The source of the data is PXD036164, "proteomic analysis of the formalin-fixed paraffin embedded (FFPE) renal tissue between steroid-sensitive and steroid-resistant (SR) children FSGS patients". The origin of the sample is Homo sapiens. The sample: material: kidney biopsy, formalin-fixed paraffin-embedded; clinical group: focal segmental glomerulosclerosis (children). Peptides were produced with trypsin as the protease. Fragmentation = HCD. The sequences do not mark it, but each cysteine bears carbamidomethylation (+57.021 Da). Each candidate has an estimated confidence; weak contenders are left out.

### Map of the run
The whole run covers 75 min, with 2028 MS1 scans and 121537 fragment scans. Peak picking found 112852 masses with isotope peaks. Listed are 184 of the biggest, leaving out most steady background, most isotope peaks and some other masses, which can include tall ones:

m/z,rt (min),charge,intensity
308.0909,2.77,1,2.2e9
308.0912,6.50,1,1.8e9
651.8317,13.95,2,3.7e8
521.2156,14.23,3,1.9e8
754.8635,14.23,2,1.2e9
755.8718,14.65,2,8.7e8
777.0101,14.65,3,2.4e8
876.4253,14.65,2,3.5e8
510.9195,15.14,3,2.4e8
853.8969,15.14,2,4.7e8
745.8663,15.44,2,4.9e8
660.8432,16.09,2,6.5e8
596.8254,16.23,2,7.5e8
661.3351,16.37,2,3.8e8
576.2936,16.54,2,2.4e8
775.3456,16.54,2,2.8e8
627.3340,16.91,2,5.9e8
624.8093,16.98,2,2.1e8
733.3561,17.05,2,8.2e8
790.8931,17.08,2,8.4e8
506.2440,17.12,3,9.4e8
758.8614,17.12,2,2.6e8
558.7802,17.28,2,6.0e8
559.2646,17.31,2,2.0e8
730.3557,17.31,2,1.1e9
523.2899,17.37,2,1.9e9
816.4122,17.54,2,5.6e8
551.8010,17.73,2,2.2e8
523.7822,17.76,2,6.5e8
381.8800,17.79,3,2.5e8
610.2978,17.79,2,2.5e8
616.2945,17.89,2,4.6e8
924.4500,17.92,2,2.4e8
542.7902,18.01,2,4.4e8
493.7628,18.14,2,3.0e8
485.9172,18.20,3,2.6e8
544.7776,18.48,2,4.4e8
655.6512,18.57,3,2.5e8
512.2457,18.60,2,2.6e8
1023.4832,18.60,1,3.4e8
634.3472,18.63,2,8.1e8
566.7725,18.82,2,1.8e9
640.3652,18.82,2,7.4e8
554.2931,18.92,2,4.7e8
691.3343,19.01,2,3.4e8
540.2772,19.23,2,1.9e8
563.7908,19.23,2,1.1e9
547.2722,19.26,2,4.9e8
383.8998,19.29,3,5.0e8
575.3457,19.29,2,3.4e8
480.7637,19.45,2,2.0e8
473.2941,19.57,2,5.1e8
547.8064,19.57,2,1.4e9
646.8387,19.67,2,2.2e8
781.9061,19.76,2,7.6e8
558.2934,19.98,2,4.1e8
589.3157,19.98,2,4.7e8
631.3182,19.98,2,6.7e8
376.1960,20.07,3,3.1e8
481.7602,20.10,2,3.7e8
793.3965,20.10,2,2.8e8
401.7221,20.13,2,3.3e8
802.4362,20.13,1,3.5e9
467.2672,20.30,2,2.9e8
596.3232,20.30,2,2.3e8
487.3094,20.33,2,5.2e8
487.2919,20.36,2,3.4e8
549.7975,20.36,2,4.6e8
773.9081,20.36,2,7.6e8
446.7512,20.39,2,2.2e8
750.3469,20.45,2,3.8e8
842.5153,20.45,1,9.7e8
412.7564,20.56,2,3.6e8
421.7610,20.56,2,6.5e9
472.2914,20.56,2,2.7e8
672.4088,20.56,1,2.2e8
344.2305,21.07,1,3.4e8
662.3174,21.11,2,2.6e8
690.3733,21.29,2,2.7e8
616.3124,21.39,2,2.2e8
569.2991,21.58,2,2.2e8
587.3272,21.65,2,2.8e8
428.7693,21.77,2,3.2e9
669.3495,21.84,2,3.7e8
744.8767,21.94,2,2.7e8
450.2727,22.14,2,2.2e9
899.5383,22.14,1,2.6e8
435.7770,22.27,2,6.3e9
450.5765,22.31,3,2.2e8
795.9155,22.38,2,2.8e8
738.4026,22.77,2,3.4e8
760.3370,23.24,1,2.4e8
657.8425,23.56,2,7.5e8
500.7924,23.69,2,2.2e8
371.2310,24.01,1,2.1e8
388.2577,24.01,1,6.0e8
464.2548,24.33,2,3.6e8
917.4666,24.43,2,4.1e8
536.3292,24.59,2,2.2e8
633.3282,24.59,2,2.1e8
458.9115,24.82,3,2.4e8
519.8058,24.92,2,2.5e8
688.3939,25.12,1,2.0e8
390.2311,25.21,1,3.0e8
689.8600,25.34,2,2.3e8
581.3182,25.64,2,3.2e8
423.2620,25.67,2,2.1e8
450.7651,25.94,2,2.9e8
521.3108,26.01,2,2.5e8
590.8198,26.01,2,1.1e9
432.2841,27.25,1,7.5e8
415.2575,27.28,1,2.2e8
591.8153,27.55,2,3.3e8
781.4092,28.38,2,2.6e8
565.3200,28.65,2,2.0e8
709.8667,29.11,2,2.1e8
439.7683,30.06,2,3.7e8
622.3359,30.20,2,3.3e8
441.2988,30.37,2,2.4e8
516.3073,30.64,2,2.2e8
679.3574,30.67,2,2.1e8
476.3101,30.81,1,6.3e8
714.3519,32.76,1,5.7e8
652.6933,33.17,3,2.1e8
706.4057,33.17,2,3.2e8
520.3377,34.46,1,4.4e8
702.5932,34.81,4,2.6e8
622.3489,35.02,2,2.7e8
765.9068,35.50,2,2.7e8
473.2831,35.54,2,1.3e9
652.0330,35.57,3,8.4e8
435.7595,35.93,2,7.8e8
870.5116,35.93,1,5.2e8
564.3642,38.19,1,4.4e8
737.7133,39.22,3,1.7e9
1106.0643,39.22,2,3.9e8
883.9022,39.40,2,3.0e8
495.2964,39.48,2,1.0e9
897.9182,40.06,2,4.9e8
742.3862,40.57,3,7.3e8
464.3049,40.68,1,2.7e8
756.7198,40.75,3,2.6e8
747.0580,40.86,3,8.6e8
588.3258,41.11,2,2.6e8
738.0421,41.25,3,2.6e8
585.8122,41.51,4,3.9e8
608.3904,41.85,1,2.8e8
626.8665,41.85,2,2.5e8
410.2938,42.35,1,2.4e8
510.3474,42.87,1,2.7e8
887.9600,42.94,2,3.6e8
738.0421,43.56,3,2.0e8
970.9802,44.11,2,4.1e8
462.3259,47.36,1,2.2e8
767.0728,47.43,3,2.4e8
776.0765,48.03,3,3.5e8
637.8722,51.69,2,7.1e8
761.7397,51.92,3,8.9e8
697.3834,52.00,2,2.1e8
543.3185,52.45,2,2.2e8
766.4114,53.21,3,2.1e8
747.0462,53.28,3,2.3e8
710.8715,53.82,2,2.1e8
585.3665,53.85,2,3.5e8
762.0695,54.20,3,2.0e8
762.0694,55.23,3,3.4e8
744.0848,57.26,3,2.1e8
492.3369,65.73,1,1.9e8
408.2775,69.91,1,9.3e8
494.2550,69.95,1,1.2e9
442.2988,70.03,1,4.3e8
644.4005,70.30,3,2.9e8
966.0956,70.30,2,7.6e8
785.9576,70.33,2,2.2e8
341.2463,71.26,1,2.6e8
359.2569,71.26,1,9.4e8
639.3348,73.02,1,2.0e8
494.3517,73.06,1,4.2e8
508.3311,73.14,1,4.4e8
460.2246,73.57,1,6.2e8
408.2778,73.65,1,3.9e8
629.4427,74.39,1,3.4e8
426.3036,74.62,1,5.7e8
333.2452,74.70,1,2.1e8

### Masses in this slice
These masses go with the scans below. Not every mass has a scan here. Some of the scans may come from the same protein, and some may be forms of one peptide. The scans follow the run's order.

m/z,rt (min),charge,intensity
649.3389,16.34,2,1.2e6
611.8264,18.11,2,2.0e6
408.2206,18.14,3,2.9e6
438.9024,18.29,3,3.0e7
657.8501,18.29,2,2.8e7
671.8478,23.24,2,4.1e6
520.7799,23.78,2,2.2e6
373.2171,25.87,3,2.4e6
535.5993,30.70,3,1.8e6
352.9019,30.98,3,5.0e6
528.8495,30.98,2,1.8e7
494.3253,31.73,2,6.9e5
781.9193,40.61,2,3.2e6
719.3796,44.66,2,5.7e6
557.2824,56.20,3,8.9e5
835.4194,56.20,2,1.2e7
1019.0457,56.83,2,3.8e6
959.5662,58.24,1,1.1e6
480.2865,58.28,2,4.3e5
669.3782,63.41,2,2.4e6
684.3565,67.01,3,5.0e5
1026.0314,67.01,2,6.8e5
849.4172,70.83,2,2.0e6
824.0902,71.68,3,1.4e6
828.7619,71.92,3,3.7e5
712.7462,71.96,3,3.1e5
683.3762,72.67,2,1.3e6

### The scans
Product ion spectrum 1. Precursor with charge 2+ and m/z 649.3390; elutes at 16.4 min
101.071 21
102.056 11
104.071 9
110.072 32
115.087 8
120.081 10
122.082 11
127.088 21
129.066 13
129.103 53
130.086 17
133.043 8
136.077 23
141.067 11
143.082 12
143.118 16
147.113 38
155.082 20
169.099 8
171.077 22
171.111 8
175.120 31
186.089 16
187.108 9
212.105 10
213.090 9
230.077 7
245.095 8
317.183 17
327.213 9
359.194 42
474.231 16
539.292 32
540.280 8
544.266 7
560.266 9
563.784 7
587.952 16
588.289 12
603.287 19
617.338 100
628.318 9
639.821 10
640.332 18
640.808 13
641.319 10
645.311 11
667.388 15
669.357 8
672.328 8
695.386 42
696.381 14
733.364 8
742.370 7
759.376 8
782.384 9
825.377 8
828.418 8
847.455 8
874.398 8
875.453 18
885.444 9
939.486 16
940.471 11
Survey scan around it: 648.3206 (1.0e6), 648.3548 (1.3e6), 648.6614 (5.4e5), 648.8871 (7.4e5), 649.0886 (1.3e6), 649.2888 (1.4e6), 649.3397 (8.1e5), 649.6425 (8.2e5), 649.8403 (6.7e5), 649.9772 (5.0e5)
Assignment: LGRPDGVPM[+15.9949]PDK
Confidence in the match: leaning, 70%
Not ruled out: LGRPDGVP[+15.9949]MPDK - doubtful, 30%
Localization is not certain.
Protein: Phosphoglycerate kinase 1 (PGK1, P00558) (or a close relative)
Fragment assignments, assuming the first:
p-CH4SO++	617.338
y1-H2O+	129.103
b7+	695.386
y3+	359.194
y1+	147.113
b5+	539.292
y5+	603.287
p-H2O++	640.332
y1-NH3+	130.086
b9+	939.486
a2+	143.118
a7+	667.388
p-NH3++	640.808
b3+	327.213
y7+	759.376
b2+	171.111
y8+	874.398

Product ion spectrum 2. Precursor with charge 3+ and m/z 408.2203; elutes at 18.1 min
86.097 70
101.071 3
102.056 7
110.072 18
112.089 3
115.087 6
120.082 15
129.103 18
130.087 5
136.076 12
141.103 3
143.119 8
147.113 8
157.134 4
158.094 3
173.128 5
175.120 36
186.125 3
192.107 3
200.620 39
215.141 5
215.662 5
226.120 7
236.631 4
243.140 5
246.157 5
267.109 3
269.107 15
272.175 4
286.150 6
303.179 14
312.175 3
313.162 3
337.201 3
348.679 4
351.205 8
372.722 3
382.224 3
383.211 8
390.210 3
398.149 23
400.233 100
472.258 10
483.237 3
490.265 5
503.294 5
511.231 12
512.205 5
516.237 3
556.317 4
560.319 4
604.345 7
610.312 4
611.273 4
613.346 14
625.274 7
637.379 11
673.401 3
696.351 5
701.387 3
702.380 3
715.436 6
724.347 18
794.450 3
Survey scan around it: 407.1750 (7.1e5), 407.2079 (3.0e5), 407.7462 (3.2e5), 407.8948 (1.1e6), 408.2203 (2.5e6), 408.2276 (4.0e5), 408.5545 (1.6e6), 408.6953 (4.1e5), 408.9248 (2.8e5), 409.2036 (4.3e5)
Assignment: MHELVGGVPQR
Confidence in the match: confident, 99%
Protein: Protein FAM151A (FAM151A, Q8WW52)
Fragment assignments:
y3+	400.233
immonium L/I	86.097
y3++	200.620
y1+	175.120
b3+	398.149
immonium H	110.072
b7+	724.347
b2+	269.107
y2+	303.179
y6+	613.346
b4+	511.231
immonium E	102.056
int(PQ)	226.120
y2-NH3+	286.150
a7+	696.351
b5+	610.312
y5+	556.317
y1-NH3+	158.094
int(HE)	267.109
a4+	483.237
y3-H2O+	382.224
immonium R-NH3	112.089
y3-NH3++	192.107
immonium Q	101.071

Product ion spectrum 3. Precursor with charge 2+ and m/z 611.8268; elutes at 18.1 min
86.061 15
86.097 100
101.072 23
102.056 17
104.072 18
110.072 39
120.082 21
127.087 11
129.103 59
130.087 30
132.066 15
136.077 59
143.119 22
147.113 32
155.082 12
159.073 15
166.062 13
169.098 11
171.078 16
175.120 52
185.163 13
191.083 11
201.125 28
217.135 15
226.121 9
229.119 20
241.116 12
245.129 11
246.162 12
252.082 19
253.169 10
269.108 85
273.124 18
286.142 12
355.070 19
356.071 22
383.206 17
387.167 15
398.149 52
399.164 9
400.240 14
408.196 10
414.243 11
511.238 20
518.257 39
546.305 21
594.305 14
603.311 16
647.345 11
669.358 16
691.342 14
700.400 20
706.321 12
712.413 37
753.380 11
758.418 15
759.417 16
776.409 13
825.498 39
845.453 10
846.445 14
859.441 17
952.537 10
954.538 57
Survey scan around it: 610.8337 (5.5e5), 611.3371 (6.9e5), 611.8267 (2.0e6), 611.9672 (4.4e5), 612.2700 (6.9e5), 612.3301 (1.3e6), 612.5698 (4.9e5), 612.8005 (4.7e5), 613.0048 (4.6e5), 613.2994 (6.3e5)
Same neutral mass as scan 2, in a different charge state and at about the same time. The peaks in common include that scan's b2+, b3+, b4+ and y1+.
Assignment: MHELVGGVPQR
Confidence in the match: confident, 99%
Protein: Protein FAM151A (FAM151A, Q8WW52)
Fragment assignments:
immonium L/I	86.097
b2+	269.108
y9+	954.538
y1+	175.120
b3+	398.149
immonium H	110.072
y8+	825.498
y7+	712.413
immonium Q	101.072
y10++	546.305
b4+	511.238
y3-NH3+	383.206
immonium E	102.056
p-NH3++	603.311
a2+	241.116

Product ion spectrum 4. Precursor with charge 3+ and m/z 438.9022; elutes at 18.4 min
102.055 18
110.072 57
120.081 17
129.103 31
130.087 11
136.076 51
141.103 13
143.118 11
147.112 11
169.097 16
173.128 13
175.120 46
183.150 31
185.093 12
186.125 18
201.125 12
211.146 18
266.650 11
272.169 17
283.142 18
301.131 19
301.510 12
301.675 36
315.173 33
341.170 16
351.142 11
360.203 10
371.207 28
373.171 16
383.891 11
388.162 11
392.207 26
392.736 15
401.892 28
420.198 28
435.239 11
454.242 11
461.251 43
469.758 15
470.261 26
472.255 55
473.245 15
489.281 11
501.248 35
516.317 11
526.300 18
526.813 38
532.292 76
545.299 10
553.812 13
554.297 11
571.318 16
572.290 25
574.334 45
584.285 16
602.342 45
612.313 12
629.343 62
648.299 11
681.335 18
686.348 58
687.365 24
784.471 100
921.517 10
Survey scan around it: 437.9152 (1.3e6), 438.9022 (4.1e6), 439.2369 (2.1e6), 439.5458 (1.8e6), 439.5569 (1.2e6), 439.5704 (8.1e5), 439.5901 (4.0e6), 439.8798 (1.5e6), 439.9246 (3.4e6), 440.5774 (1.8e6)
Assignment: RVDTVDPPYPR
Confidence in the match: confident, 99%
Protein: Vitronectin (VTN, P04004)
Fragment assignments:
y4+	532.292
y5+	629.343
b6+	686.348
b4+	472.255
immonium Y	136.076
y1+	175.120
y5++	315.173
b3+	371.207
b7++	392.207
y2+	272.169
b2-NH3++	120.081
b5+	571.318
y5-NH3+	612.313
y3+	435.239
b5-NH3+	554.297
y4++	266.650
b4-H2O+	454.242
Probable second peptide in the scan: LPANHPLLTGQR (3+), giving b2+ 211.146, y3+ 360.203, y4+ 461.251, y5+ 574.334, y7+ 784.471

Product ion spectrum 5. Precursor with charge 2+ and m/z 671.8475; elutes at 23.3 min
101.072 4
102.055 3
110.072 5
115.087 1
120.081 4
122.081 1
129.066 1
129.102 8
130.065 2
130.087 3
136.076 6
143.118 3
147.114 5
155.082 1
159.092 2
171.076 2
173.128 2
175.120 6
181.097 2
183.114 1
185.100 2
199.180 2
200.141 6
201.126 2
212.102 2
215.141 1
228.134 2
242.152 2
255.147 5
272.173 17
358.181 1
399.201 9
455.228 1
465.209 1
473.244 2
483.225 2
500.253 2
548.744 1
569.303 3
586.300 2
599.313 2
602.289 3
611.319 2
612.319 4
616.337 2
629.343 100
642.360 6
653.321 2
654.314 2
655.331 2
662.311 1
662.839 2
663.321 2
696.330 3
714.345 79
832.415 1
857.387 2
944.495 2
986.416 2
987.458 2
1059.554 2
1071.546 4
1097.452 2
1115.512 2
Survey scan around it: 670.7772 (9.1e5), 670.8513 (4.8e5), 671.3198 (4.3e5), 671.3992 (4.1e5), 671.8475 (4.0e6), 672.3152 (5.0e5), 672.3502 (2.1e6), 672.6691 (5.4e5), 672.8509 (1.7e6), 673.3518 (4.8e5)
Relative to scan 4, this peptide measures about 28.00 Da heavier. Shared peaks include scan 4's y1+, y2+ and y5+. Shifted by that mass: scan 4's b3+ to 399.201, b4+ to 500.253, b5+ to 599.313, b6+ to 714.345.
Assignment: [+27.9949]-RVDTVDPPYPR
Confidence in the match: fairly confident, 85%
Not ruled out: other - doubtful, 15%
Protein: Vitronectin (VTN, P04004)
Fragment assignments:
y5+	629.343
b6+	714.345
y2+	272.173
b3+	399.201
immonium Y	136.076
y1+	175.120
y2-NH3+	255.147
y5-NH3+	612.319
b6-H2O+	696.330
p-H2O++	662.839
b5+	599.313
int(TV-CO)	173.128
y8+	944.495
int(TV)	201.126
b4+	500.253
b4-NH3+	483.225
int(TV-H2O)	183.114
int(PPYP)	455.228

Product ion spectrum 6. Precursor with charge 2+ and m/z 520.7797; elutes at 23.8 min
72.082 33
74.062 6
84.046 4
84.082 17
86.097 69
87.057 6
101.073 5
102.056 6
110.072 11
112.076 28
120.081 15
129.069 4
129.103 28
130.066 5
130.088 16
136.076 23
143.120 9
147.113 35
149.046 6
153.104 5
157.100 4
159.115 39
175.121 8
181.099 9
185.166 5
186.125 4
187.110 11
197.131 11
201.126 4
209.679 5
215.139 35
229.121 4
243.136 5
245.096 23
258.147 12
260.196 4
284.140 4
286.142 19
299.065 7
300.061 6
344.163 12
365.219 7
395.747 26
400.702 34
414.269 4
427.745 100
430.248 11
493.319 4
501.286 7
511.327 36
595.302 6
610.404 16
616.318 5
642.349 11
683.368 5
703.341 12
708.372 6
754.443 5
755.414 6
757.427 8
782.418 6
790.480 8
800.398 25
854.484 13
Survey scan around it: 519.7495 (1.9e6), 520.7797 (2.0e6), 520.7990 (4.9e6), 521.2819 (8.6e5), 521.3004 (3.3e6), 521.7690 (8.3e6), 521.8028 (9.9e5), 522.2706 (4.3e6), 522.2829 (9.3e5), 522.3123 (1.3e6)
Assignment: not identified

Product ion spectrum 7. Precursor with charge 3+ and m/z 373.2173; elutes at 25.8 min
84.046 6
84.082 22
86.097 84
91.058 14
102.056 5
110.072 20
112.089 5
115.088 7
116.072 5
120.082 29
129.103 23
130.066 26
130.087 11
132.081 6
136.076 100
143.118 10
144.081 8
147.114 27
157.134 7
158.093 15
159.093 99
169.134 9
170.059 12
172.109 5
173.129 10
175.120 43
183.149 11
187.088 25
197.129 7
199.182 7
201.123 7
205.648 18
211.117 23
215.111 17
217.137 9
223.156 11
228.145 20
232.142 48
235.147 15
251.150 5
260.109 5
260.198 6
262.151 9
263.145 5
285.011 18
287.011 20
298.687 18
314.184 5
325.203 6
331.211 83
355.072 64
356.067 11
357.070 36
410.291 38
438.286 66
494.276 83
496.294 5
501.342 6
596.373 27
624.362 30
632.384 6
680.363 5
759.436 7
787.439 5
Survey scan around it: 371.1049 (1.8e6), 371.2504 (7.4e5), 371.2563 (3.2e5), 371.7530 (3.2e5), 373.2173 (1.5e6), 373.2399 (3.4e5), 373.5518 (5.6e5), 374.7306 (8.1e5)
Assignment: ARPIWYVGR
Confidence in the match: confident, 99%
Protein: 2-oxoglutarate dehydrogenase-like, mitochondrial (OGDHL, Q9ULD0)
Fragment assignments:
immonium Y	136.076
immonium W	159.093
immonium L/I	86.097
y3+	331.211
y4+	494.276
b4+	438.286
y2+	232.142
y1+	175.120
a4+	410.291
b5+	624.362
a5+	596.373
b2-NH3+	211.117
b2+	228.145
y2-NH3+	215.111
y1-NH3+	158.093
a6+	759.436
b3+	325.203
b6+	787.439
y5+	680.363
immonium R-NH3	112.089
y3-NH3+	314.184

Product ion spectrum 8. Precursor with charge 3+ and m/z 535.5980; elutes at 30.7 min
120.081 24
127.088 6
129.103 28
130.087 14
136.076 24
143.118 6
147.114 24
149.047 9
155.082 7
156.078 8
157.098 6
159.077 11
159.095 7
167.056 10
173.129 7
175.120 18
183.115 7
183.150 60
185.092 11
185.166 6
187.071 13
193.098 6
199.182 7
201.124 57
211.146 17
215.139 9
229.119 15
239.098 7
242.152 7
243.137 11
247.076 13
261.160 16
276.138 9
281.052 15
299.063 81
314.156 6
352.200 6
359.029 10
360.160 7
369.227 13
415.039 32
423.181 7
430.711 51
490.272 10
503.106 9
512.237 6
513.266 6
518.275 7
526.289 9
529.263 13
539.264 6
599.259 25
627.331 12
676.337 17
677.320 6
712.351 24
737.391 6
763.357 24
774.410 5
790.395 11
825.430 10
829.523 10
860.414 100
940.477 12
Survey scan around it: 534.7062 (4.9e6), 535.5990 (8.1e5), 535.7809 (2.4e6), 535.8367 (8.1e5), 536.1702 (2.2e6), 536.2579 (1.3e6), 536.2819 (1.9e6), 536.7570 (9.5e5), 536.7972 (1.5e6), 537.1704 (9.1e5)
Assignment: DALEVTWYHAANSK
Confidence in the match: fairly confident, 90%
Protein: Protein FAM151A (FAM151A, Q8WW52)
Fragment assignments:
y1-H2O+	129.103
immonium Y	136.076
y1+	147.114
y1-NH3+	130.087
b2+	187.071
y6+	627.331
a2+	159.077
y7+	790.395
y5+	490.272
immonium W	159.095
y9++	539.264
b12-H2O++	677.320

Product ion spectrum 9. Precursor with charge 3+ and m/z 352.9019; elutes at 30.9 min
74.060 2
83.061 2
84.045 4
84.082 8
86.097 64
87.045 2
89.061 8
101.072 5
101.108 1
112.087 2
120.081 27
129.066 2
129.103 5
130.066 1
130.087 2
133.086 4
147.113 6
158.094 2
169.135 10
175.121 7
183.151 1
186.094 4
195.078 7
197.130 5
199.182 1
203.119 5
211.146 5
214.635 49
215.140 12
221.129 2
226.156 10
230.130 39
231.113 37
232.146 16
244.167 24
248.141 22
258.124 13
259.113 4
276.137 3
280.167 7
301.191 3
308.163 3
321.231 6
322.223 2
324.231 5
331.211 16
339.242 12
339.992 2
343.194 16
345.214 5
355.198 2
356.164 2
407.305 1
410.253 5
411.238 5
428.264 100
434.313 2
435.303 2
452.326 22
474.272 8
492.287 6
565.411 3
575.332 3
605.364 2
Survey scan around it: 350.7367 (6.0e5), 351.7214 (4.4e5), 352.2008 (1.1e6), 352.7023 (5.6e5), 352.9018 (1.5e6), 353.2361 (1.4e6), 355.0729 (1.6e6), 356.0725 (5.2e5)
Assignment: KPLIIFTPK
Confidence in the match: confident, 99%
Protein: 2-oxoglutarate dehydrogenase-like, mitochondrial (OGDHL, Q9ULD0) (or a close relative)
Fragment assignments:
immonium L/I	86.097
immonium F	120.081
y2+	244.167
b4+	452.326
b3+	339.242
b2+	226.156
y4-H2O+	474.272
immonium K-NH3	84.082
b3-H2O+	321.231
y1+	147.113
y4+	492.287
y1-H2O+	129.103
y3+	345.214
int(PLI)	324.231
b5+	565.411
y5+	605.364
b4-NH3+	435.303
y1++	74.060
b4-H2O+	434.313
y1-NH3+	130.087
a1+	101.108

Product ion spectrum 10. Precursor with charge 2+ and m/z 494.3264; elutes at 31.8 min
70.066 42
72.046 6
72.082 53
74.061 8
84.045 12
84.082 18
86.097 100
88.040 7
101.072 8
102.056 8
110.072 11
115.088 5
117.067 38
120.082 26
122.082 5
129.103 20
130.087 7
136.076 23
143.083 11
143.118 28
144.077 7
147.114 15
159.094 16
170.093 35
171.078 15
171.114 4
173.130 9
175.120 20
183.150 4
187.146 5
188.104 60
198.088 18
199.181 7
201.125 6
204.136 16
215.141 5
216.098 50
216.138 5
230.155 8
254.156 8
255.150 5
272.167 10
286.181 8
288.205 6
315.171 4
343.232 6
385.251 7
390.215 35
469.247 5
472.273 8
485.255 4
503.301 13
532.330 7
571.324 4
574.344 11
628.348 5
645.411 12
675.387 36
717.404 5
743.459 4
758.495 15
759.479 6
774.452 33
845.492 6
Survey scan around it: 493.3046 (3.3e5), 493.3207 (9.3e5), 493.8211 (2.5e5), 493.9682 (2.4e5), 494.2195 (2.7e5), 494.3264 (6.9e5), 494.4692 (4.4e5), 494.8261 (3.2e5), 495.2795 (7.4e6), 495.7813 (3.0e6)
Assignment: SK[+14.0157]LILFPR
Confidence in the match: tentative, 60%
Not ruled out: other - tentative, 40%
Protein: Large ribosomal subunit protein eL13 (RPL13, P26373), if the peptide is right
Fragment assignments:
immonium L/I	86.097
immonium P	70.066
immonium F	120.082
y1+	175.120
y6+	758.495
y5+	645.411
y2+	272.167
y4+	532.330
b3+	343.232
y2-NH3+	255.150

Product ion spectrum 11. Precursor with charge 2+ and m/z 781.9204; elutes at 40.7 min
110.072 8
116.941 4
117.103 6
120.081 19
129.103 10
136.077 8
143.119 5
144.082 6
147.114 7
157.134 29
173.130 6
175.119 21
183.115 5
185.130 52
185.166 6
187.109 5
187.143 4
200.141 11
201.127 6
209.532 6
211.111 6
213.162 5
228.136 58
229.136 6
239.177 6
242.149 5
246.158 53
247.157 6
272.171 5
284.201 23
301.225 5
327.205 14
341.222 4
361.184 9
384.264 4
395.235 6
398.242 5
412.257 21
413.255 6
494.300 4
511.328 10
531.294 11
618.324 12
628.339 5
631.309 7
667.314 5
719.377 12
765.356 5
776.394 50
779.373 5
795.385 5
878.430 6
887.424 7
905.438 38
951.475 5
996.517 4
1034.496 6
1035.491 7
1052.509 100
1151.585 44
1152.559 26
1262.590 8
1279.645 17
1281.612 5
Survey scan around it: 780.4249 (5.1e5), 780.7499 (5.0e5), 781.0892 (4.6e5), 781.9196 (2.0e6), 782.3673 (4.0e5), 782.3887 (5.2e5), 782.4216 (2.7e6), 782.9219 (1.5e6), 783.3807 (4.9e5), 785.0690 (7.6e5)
Assignment: AIVQVFEGTSGIDAR
Confidence in the match: confident, 99%
Protein: V-type proton ATPase subunit B, kidney isoform (ATP6V1B1, P15313)
Fragment assignments:
y10+	1052.509
int(VQ)	228.136
y2+	246.158
b2+	185.130
y8+	776.394
y11+	1151.585
y9+	905.438
a2+	157.134
b3+	284.201
y1+	175.119
b4+	412.257
immonium F	120.081
y12+	1279.645
int(VQV)	327.205
y6+	618.324
y7+	719.377
int(VQ-CO)	200.141
y5+	531.294
b5+	511.328
y3+	361.184
y12-NH3+	1262.590
y9-H2O+	887.424
y12-H2O++	631.309
y10-NH3+	1035.491
y10-H2O+	1034.496
int(IV-CO)	185.166
b4-NH3+	395.235
int(IV)	213.162
a4+	384.264
b5-NH3+	494.300
int(IVQ)	341.222

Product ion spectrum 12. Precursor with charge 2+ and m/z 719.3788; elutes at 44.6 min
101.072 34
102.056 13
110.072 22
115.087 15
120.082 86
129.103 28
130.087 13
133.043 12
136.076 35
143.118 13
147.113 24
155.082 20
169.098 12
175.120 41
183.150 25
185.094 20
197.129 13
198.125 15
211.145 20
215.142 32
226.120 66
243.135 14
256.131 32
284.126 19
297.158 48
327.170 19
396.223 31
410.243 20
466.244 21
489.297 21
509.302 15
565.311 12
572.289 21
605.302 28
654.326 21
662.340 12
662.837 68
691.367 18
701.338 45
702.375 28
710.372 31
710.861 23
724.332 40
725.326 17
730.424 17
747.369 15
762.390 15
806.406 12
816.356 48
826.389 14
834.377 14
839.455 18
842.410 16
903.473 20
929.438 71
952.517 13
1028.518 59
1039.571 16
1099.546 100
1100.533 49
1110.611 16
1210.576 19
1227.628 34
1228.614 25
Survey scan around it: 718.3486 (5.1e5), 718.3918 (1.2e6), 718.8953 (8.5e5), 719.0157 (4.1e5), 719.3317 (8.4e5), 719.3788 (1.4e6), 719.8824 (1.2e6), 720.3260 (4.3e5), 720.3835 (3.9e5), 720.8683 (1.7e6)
Assignment: IPQAVIDEFYSR
Confidence in the match: confident, 99%
Protein: V-type proton ATPase subunit B, kidney isoform (ATP6V1B1, P15313)
Fragment assignments:
y9+	1099.546
immonium F	120.082
y7+	929.438
y11++	662.837
int(PQ)	226.120
y8+	1028.518
y6+	816.356
int(PQA)	297.158
y5+	701.338
y1+	175.120
immonium Y	136.076
immonium Q	101.072
y10+	1227.628
int(PQAV)	396.223
p-H2O++	710.372
y10-H2O++	605.302
a2+	183.150
p-NH3++	710.861
y4+	572.289
y11-NH3++	654.326
b4+	410.243
b2+	211.145
y10-NH3+	1210.576
b5+	509.302
int(PQ-CO)	198.125
immonium E	102.056

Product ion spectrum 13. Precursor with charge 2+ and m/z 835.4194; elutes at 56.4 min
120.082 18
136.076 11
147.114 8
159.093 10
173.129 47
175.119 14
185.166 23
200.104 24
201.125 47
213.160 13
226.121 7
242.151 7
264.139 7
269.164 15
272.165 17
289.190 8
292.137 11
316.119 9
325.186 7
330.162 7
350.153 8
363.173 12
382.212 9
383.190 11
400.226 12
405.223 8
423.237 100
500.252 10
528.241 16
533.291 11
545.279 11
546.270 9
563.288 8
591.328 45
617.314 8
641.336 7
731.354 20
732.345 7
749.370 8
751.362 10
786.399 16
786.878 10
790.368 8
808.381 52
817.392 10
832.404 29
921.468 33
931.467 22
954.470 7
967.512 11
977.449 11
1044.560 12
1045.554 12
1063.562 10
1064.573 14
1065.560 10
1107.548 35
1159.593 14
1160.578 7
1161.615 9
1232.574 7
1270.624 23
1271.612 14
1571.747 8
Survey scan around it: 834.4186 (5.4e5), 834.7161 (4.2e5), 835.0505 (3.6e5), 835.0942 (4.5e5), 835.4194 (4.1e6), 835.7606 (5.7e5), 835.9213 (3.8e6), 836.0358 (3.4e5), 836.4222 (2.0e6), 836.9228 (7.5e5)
Assignment: SIAQYWLGCPAPGHL
Confidence in the match: confident, 99%
Protein: Vitronectin (VTN, P04004)
Fragment assignments:
y4+	423.237
y8+	808.381
a2+	173.129
b2+	201.125
y6+	591.328
y10+	1107.548
y9+	921.468
int(AQ)	200.104
y11+	1270.624
b6-H2O+	731.354
b3+	272.165
y2+	269.164
b4+	400.226
immonium Y	136.076
b5-H2O+	545.279
b4-NH3+	383.190
immonium W	159.093
y7+	751.362
b5-NH3+	546.270
b4-H2O+	382.212
int(YW)	350.153
b6+	749.370
b5+	563.288
b6-NH3+	732.345
int(APG)	226.121

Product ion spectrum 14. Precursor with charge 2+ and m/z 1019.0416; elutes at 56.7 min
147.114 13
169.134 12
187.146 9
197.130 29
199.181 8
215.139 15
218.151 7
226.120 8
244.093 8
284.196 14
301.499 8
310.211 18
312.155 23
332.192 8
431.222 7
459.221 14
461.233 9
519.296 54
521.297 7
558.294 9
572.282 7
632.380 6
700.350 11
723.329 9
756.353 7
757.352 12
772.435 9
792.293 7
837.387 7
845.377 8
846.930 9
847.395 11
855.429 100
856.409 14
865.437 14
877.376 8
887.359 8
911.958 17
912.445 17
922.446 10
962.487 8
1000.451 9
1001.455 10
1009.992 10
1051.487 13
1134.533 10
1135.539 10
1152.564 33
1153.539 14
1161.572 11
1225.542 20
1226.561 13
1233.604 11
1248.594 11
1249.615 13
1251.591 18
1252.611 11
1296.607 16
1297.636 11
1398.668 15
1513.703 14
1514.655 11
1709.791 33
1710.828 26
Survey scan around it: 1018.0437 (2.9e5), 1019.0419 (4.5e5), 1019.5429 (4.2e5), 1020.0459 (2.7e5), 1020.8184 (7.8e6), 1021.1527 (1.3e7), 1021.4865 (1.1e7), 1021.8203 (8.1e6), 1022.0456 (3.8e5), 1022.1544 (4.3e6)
Assignment: ITLPVDFVTADK[+14.0157]FDENAK
Confidence in the match: fairly confident, 90%
Protein: Phosphoglycerate kinase 1 (PGK1, P00558)
Fragment assignments:
y15++	855.429
y10+	1152.564
b2-H2O+	197.130
int(PVD)	312.155
b3-H2O+	310.211
y16++	911.958
y12+	1398.668
b2+	215.139
int(PVDF)	459.221
y7+	865.437
y13+	1513.703
y1+	147.114
y9+	1051.487
y13++	757.352
y11-H2O+	1233.604
y10-NH3+	1135.539
y10-H2O+	1134.533
a2+	187.146
int(PVDFV)	558.294
y6+	723.329
y4+	461.233
y17++	962.487
y3+	332.192
int(EN)	244.093
y2+	218.151

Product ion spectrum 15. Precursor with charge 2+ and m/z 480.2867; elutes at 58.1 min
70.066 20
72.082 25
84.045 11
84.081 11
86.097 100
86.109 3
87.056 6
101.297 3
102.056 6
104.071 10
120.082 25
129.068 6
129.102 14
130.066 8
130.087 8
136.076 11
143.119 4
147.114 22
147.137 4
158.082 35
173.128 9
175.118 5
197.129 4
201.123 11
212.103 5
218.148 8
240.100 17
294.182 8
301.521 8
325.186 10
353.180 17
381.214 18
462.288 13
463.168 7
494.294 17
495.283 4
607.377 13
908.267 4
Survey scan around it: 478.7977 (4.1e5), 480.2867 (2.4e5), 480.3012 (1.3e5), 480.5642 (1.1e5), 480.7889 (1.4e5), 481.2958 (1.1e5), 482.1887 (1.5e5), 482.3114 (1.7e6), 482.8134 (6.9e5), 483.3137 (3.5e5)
Assignment: [-17.0265]-QQILLSFK
Confidence in the match: confident, 99%
Protein: Annexin A11 (ANXA11, P50995)
Fragment assignments:
immonium L/I	86.097
immonium F	120.082
y1+	147.114
y3+	381.214
b3+	353.180
b2+	240.100
y4+	494.294
y1-H2O+	129.102
y5+	607.377
immonium K-NH3	84.081
int(LS)	201.123
a1+	84.045
a3+	325.186
int(LS-CO)	173.128
y2+	294.182
y1-NH3+	130.087
a2+	212.103

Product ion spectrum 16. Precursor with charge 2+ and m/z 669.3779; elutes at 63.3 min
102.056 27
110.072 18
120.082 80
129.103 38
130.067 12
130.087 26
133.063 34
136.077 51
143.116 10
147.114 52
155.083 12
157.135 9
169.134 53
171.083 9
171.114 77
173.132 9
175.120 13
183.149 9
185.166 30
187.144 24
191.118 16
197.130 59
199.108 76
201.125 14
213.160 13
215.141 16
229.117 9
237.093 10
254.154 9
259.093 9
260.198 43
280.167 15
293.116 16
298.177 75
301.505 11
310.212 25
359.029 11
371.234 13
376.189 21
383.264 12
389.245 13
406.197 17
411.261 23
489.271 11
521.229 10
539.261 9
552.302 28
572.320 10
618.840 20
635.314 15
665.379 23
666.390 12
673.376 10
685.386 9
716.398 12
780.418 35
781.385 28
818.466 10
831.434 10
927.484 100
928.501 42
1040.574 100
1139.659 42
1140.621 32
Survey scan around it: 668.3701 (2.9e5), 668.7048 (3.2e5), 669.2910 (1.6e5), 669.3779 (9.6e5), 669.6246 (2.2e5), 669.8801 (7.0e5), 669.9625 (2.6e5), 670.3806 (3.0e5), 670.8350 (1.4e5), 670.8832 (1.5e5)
Assignment: TPVLFDIYEIK
Confidence in the match: confident, 99%
Protein: Annexin A11 (ANXA11, P50995)
Fragment assignments:
y7+	927.484
y8+	1040.574
immonium F	120.082
a2+	171.114
b2+	199.108
b3+	298.177
int(PV)	197.130
int(PV-CO)	169.134
y1+	147.114
immonium Y	136.077
y2+	260.198
y1-H2O+	129.103
y6+	780.418
int(VL-CO)	185.166
y4+	552.302
immonium E	102.056
y1-NH3+	130.087
int(PVL)	310.212
b4+	411.261
y5+	665.379
int(LFD)	376.189
y10++	618.840
int(IYE)	406.197
int(YE)	293.116
b3-H2O+	280.167
int(DI-CO)	201.125
y3+	389.245
y3-H2O+	371.234
int(VL)	213.160
a4+	383.264
int(LFDI)	489.271
int(DIYE)	521.229
int(DI)	229.117

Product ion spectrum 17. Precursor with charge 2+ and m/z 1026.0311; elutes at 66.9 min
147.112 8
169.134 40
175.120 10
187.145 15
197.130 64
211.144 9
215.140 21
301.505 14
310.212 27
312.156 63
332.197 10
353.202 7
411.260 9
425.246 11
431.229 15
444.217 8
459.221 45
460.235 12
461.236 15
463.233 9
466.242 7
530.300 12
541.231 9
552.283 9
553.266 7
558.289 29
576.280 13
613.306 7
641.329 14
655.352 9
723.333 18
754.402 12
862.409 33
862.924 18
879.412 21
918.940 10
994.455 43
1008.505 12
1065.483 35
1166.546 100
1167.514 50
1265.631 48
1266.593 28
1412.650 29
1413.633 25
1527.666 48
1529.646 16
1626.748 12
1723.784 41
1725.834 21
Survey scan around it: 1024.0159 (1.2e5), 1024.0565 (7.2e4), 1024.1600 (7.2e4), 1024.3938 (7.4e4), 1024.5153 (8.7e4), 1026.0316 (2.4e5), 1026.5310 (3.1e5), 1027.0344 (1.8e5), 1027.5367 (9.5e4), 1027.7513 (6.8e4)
Relative to scan 14, the neutral mass is about 13.98 Da heavier. The peaks in common include that scan's b2+, y1+, y3+, y4+ and y6+. Shifted by that mass: that scan's y7+ to 879.412, y9+ to 1065.483, y10+ to 1166.546, y12+ to 1412.650, y13+ to 1527.666.
Assignment: ITLPVDFVTADK[+27.9949]FDENAK
Confidence in the match: fairly confident, 90%
Protein: Phosphoglycerate kinase 1 (PGK1, P00558)
Fragment assignments:
y10+	1166.546
b2-H2O+	197.130
int(PVD)	312.156
y13+	1527.666
int(PVDF)	459.221
y8+	994.455
y15+	1723.784
y9+	1065.483
y15++	862.409
int(PVDFV)	558.289
y12+	1412.650
b3-H2O+	310.212
y7+	879.412
b2+	215.140
y6+	723.333
y4+	461.236
a2+	187.145
y14+	1626.748
y3+	332.197
y16++	918.940
int(LP)	211.144
int(TLPV)	411.260
y4-NH3+	444.217
y1+	147.112

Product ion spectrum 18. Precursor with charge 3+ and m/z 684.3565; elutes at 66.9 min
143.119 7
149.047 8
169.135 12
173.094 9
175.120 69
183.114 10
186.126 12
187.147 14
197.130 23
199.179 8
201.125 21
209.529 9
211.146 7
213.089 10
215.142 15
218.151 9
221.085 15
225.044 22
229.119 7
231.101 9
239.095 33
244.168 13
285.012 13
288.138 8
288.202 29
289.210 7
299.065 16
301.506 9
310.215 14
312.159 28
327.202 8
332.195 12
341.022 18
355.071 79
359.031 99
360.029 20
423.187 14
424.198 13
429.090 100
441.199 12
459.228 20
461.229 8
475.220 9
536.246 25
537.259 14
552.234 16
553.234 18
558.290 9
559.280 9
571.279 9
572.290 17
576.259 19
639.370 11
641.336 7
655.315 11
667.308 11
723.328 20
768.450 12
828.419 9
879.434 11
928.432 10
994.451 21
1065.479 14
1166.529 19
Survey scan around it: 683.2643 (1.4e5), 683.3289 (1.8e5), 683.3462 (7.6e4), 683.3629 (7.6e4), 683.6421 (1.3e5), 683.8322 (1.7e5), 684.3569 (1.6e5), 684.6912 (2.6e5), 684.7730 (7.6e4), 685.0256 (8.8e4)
Same neutral mass as scan 17, at another charge and at about the same time. Recurring here: scan 17's b2+, y3+, y4+, y6+, y8+, y9+ and y10+.
Assignment: ITLPVDFVTADK[+27.9949]FDENAK
Confidence in the match: fairly confident, 90%
Protein: Phosphoglycerate kinase 1 (PGK1, P00558)
Fragment assignments:
b2-H2O+	197.130
y2-NH3+	201.125
y8+	994.451
y6+	723.328
y5+	576.259
y10+	1166.529
b2+	215.142
b3-H2O+	310.215
a2+	187.147
y9+	1065.479
y3+	332.195
y7+	879.434
b6+	639.370
y2+	218.151
y4+	461.229

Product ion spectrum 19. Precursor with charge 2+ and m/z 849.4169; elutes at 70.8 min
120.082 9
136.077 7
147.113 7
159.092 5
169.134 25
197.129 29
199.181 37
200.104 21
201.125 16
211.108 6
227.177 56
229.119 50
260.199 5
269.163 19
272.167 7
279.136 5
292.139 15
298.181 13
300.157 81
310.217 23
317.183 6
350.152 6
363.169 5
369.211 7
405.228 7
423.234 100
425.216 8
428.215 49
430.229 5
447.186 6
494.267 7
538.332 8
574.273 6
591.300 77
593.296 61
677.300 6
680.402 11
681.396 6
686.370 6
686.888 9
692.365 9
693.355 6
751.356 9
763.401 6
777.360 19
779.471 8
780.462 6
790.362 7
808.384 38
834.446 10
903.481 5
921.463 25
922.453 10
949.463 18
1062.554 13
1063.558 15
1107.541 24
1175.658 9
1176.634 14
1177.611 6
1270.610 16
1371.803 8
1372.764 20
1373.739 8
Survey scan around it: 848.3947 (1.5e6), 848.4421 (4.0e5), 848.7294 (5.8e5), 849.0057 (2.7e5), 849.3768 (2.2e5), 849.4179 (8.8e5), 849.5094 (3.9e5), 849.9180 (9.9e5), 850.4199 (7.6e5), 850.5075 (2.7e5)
Relative to scan 13, the neutral mass is about 28.00 Da heavier. The peaks in common include that scan's y2+, y4+, y7+, y8+, y9+, y10+ and y11+. Moved by the same mass: that scan's b2+ to 229.119, b3+ to 300.157, b4+ to 428.215, b6+ to 777.360.
Assignment: [+27.9949]-SIAQYWLGCPAPGHL
Confidence in the match: fairly confident, 90%
Protein: Vitronectin (VTN, P04004)
Fragment assignments:
y4+	423.234
b3+	300.157
b2+	229.119
b4+	428.215
y8+	808.384
y9+	921.463
y10+	1107.541
int(AQ)	200.104
b6+	777.360
y2+	269.163
a2+	201.125
y11+	1270.610
int(PGH)	292.139
y7+	751.356
y5+	494.267
y4-H2O+	405.228
immonium Y	136.077
int(YW)	350.152
b2-H2O+	211.108
immonium W	159.092
int(AQY)	363.169

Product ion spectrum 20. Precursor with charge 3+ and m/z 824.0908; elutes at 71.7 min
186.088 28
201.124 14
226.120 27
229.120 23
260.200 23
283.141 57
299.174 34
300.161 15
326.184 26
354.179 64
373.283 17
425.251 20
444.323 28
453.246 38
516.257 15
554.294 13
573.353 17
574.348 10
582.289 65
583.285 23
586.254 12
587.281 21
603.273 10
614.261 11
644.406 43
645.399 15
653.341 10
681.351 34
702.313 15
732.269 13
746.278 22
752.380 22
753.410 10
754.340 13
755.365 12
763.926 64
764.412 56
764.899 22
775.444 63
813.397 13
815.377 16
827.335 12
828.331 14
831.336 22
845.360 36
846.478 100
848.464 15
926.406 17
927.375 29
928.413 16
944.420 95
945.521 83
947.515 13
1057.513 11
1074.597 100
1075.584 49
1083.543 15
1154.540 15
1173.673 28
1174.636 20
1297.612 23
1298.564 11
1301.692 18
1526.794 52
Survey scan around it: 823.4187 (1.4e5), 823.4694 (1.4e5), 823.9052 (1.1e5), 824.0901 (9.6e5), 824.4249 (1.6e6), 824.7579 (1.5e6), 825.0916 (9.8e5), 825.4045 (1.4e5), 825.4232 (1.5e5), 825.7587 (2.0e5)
Assignment: NAIDDGCVVPGAGAVEVAMAEALIK
Confidence in the match: confident, 99%
Protein: T-complex protein 1 subunit zeta (CCT6A, P40227)
Fragment assignments:
y10+	1074.597
y8+	846.478
b9+	944.420
y16++	763.926
int(PGAGA)	354.179
y7+	775.444
int(PGAG)	283.141
y16+	1526.794
y6+	644.406
int(PGAGAV)	453.246
b8+	845.360
b3+	299.174
b9-NH3+	927.375
y4+	444.323
y11+	1173.673
b2+	186.088
int(PGA)	226.120
y2+	260.200
b14+	1297.612
int(ID)	229.120
b7+	746.278
y13+	1301.692
b9-H2O+	926.406
y5+	573.353
y3+	373.283
b8-NH3+	828.331
int(ID-CO)	201.124
b8-H2O+	827.335
b6+	586.254

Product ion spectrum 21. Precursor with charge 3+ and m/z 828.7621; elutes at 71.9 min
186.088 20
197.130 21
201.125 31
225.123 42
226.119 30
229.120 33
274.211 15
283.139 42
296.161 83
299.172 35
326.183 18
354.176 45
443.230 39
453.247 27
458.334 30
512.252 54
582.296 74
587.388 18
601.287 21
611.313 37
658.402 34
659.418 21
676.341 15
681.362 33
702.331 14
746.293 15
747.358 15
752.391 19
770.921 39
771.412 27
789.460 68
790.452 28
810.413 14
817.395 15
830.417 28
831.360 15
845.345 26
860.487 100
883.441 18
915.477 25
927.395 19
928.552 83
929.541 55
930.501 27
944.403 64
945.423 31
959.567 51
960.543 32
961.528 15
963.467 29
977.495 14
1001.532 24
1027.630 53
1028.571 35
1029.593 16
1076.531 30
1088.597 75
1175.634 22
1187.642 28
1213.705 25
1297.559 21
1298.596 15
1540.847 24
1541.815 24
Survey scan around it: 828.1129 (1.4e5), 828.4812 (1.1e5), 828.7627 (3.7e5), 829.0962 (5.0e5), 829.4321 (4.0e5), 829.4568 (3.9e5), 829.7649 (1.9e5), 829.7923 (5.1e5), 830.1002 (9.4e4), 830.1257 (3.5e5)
Assignment: unassigned

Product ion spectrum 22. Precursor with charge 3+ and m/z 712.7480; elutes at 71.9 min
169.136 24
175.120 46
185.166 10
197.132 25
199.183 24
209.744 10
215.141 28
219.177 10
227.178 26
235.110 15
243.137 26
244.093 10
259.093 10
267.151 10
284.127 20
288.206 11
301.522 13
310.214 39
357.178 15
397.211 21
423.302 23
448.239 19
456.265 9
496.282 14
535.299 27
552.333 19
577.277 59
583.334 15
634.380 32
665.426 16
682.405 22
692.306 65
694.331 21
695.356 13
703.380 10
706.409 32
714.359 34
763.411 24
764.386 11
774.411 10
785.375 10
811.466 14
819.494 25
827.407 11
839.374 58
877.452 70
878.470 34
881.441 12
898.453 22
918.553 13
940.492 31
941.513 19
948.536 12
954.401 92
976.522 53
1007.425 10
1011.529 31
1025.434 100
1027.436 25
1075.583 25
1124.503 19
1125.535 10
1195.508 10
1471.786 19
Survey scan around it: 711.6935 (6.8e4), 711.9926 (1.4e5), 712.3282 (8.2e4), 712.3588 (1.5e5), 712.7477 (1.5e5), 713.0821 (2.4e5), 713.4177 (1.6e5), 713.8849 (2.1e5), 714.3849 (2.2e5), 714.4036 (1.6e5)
Assignment: LEPVLLPGEIVVNEVNFVR
Confidence in the match: confident, 99%
Protein: Myotubularin-related protein 10 (MTMR10, Q9NXD2)
Fragment assignments:
y7+	877.452
y8+	976.522
y1+	175.120
int(PVL)	310.214
a2+	215.141
y4+	535.299
b2+	243.137
b8+	819.494
y9+	1075.583
y6+	763.411
int(LPGE)	397.211
b5+	552.333
y13+	1471.786
b6+	665.426
b9+	948.536
Probable second peptide in the scan: ILLDQVEEAVADFDECIR (3+), giving b2+ 227.178, y4+ 577.277, y5+ 692.306, y6+ 839.374, b8+ 940.492, y7+ 954.401, b9+ 1011.529, y8+ 1025.434, y9+ 1124.503

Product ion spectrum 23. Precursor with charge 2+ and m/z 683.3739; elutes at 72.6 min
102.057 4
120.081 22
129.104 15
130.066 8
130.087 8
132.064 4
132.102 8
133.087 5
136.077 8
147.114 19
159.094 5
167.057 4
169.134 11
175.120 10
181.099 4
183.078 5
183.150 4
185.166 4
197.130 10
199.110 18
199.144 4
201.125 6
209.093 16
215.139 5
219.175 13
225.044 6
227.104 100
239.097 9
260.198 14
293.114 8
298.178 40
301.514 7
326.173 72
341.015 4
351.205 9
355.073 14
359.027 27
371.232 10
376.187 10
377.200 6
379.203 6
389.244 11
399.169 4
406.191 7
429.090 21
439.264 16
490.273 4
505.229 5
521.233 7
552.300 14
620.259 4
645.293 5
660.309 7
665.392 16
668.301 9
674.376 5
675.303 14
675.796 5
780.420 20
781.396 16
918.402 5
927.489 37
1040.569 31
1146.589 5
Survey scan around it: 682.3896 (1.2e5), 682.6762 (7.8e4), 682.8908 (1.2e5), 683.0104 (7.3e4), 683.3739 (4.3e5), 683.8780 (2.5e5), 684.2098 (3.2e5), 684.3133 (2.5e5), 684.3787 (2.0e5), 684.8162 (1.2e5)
Compared with scan 16, this peptide measures about 27.99 Da heavier. Recurring here: scan 16's y1+, y2+, y3+, y4+, y5+, y6+, y7+ and y8+. Shifted by that mass: that scan's b2+ to 227.104, b3+ to 326.173, b4+ to 439.264.
Assignment: [+27.9949]-TPVLFDIYEIK
Confidence in the match: fairly confident, 90%
Protein: Annexin A11 (ANXA11, P50995)
Fragment assignments:
b2+	227.104
b3+	326.173
a3+	298.178
y7+	927.489
y8+	1040.569
immonium F	120.081
y6+	780.420
y1+	147.114
a2+	199.110
b2-H2O+	209.093
y5+	665.392
b4+	439.264
y1-H2O+	129.104
y2+	260.198
y4+	552.300
int(PV-CO)	169.134
y3+	389.244
int(LFD)	376.187
y3-H2O+	371.232
int(PV)	197.130
immonium Y	136.077
int(YE)	293.114
y1-NH3+	130.087
p-H2O++	674.376
a1+	102.057

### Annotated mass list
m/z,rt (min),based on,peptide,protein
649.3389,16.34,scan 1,LGRPDGVPM[+15.9949]PDK (site uncertain),PGK1 (or a close relative)
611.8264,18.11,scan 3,MHELVGGVPQR,FAM151A
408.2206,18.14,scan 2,MHELVGGVPQR,FAM151A
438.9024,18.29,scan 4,RVDTVDPPYPR,VTN
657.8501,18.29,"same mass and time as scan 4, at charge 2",RVDTVDPPYPR,VTN
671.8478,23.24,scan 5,[+27.9949]-RVDTVDPPYPR,VTN
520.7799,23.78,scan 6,unknown,-
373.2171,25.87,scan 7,ARPIWYVGR,OGDHL
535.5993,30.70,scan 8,DALEVTWYHAANSK,FAM151A
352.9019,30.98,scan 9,KPLIIFTPK,OGDHL (or a close relative)
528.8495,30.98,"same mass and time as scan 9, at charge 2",KPLIIFTPK,OGDHL (or a close relative)
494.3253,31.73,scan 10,SK[+14.0157]LILFPR (uncertain),"RPL13, if the peptide is right"
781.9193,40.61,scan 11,AIVQVFEGTSGIDAR,ATP6V1B1
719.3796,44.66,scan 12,IPQAVIDEFYSR,ATP6V1B1
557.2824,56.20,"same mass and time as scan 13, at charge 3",SIAQYWLGCPAPGHL,VTN
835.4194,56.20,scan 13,SIAQYWLGCPAPGHL,VTN
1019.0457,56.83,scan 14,ITLPVDFVTADK[+14.0157]FDENAK,PGK1
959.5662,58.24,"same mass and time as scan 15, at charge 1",[-17.0265]-QQILLSFK,ANXA11
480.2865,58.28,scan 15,[-17.0265]-QQILLSFK,ANXA11
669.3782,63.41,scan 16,TPVLFDIYEIK,ANXA11
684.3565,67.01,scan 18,ITLPVDFVTADK[+27.9949]FDENAK,PGK1
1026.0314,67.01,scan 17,ITLPVDFVTADK[+27.9949]FDENAK,PGK1
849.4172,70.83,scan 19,[+27.9949]-SIAQYWLGCPAPGHL,VTN
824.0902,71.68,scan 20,NAIDDGCVVPGAGAVEVAMAEALIK,CCT6A
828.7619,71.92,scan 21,unknown,-
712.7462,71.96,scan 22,LEPVLLPGEIVVNEVNFVR,MTMR10
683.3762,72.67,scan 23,[+27.9949]-TPVLFDIYEIK,ANXA11

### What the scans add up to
- Scans 1, 14, 17 and 18: 2 peptides of Phosphoglycerate kinase 1 (PGK1, P00558). These scans cover residues 64-75 and 280-297 of its 417 residues. 1 of the peptides could also come from a close relative.
- Scans 2, 3 and 8: 2 peptides of Protein FAM151A (FAM151A, Q8WW52). These scans cover residues 66-79 and 231-241 of its 585 residues.
- Scans 4, 5, 13 and 19: 2 peptides of Vitronectin (VTN, P04004). These scans cover residues 453-478 of its 478 residues.
- Scans 7 and 9: 2 peptides of 2-oxoglutarate dehydrogenase-like, mitochondrial (OGDHL, Q9ULD0). These scans cover residues 838-846 and 966-974 of its 1010 residues. 1 of the peptides could also come from a close relative.
- Scans 11 and 12: 2 peptides of V-type proton ATPase subunit B, kidney isoform (ATP6V1B1, P15313). These scans cover residues 88-102 and 489-500 of its 513 residues.
- Scans 15, 16 and 23: 2 peptides of Annexin A11 (ANXA11, P50995). These scans cover residues 236-243 and 272-282 of its 505 residues.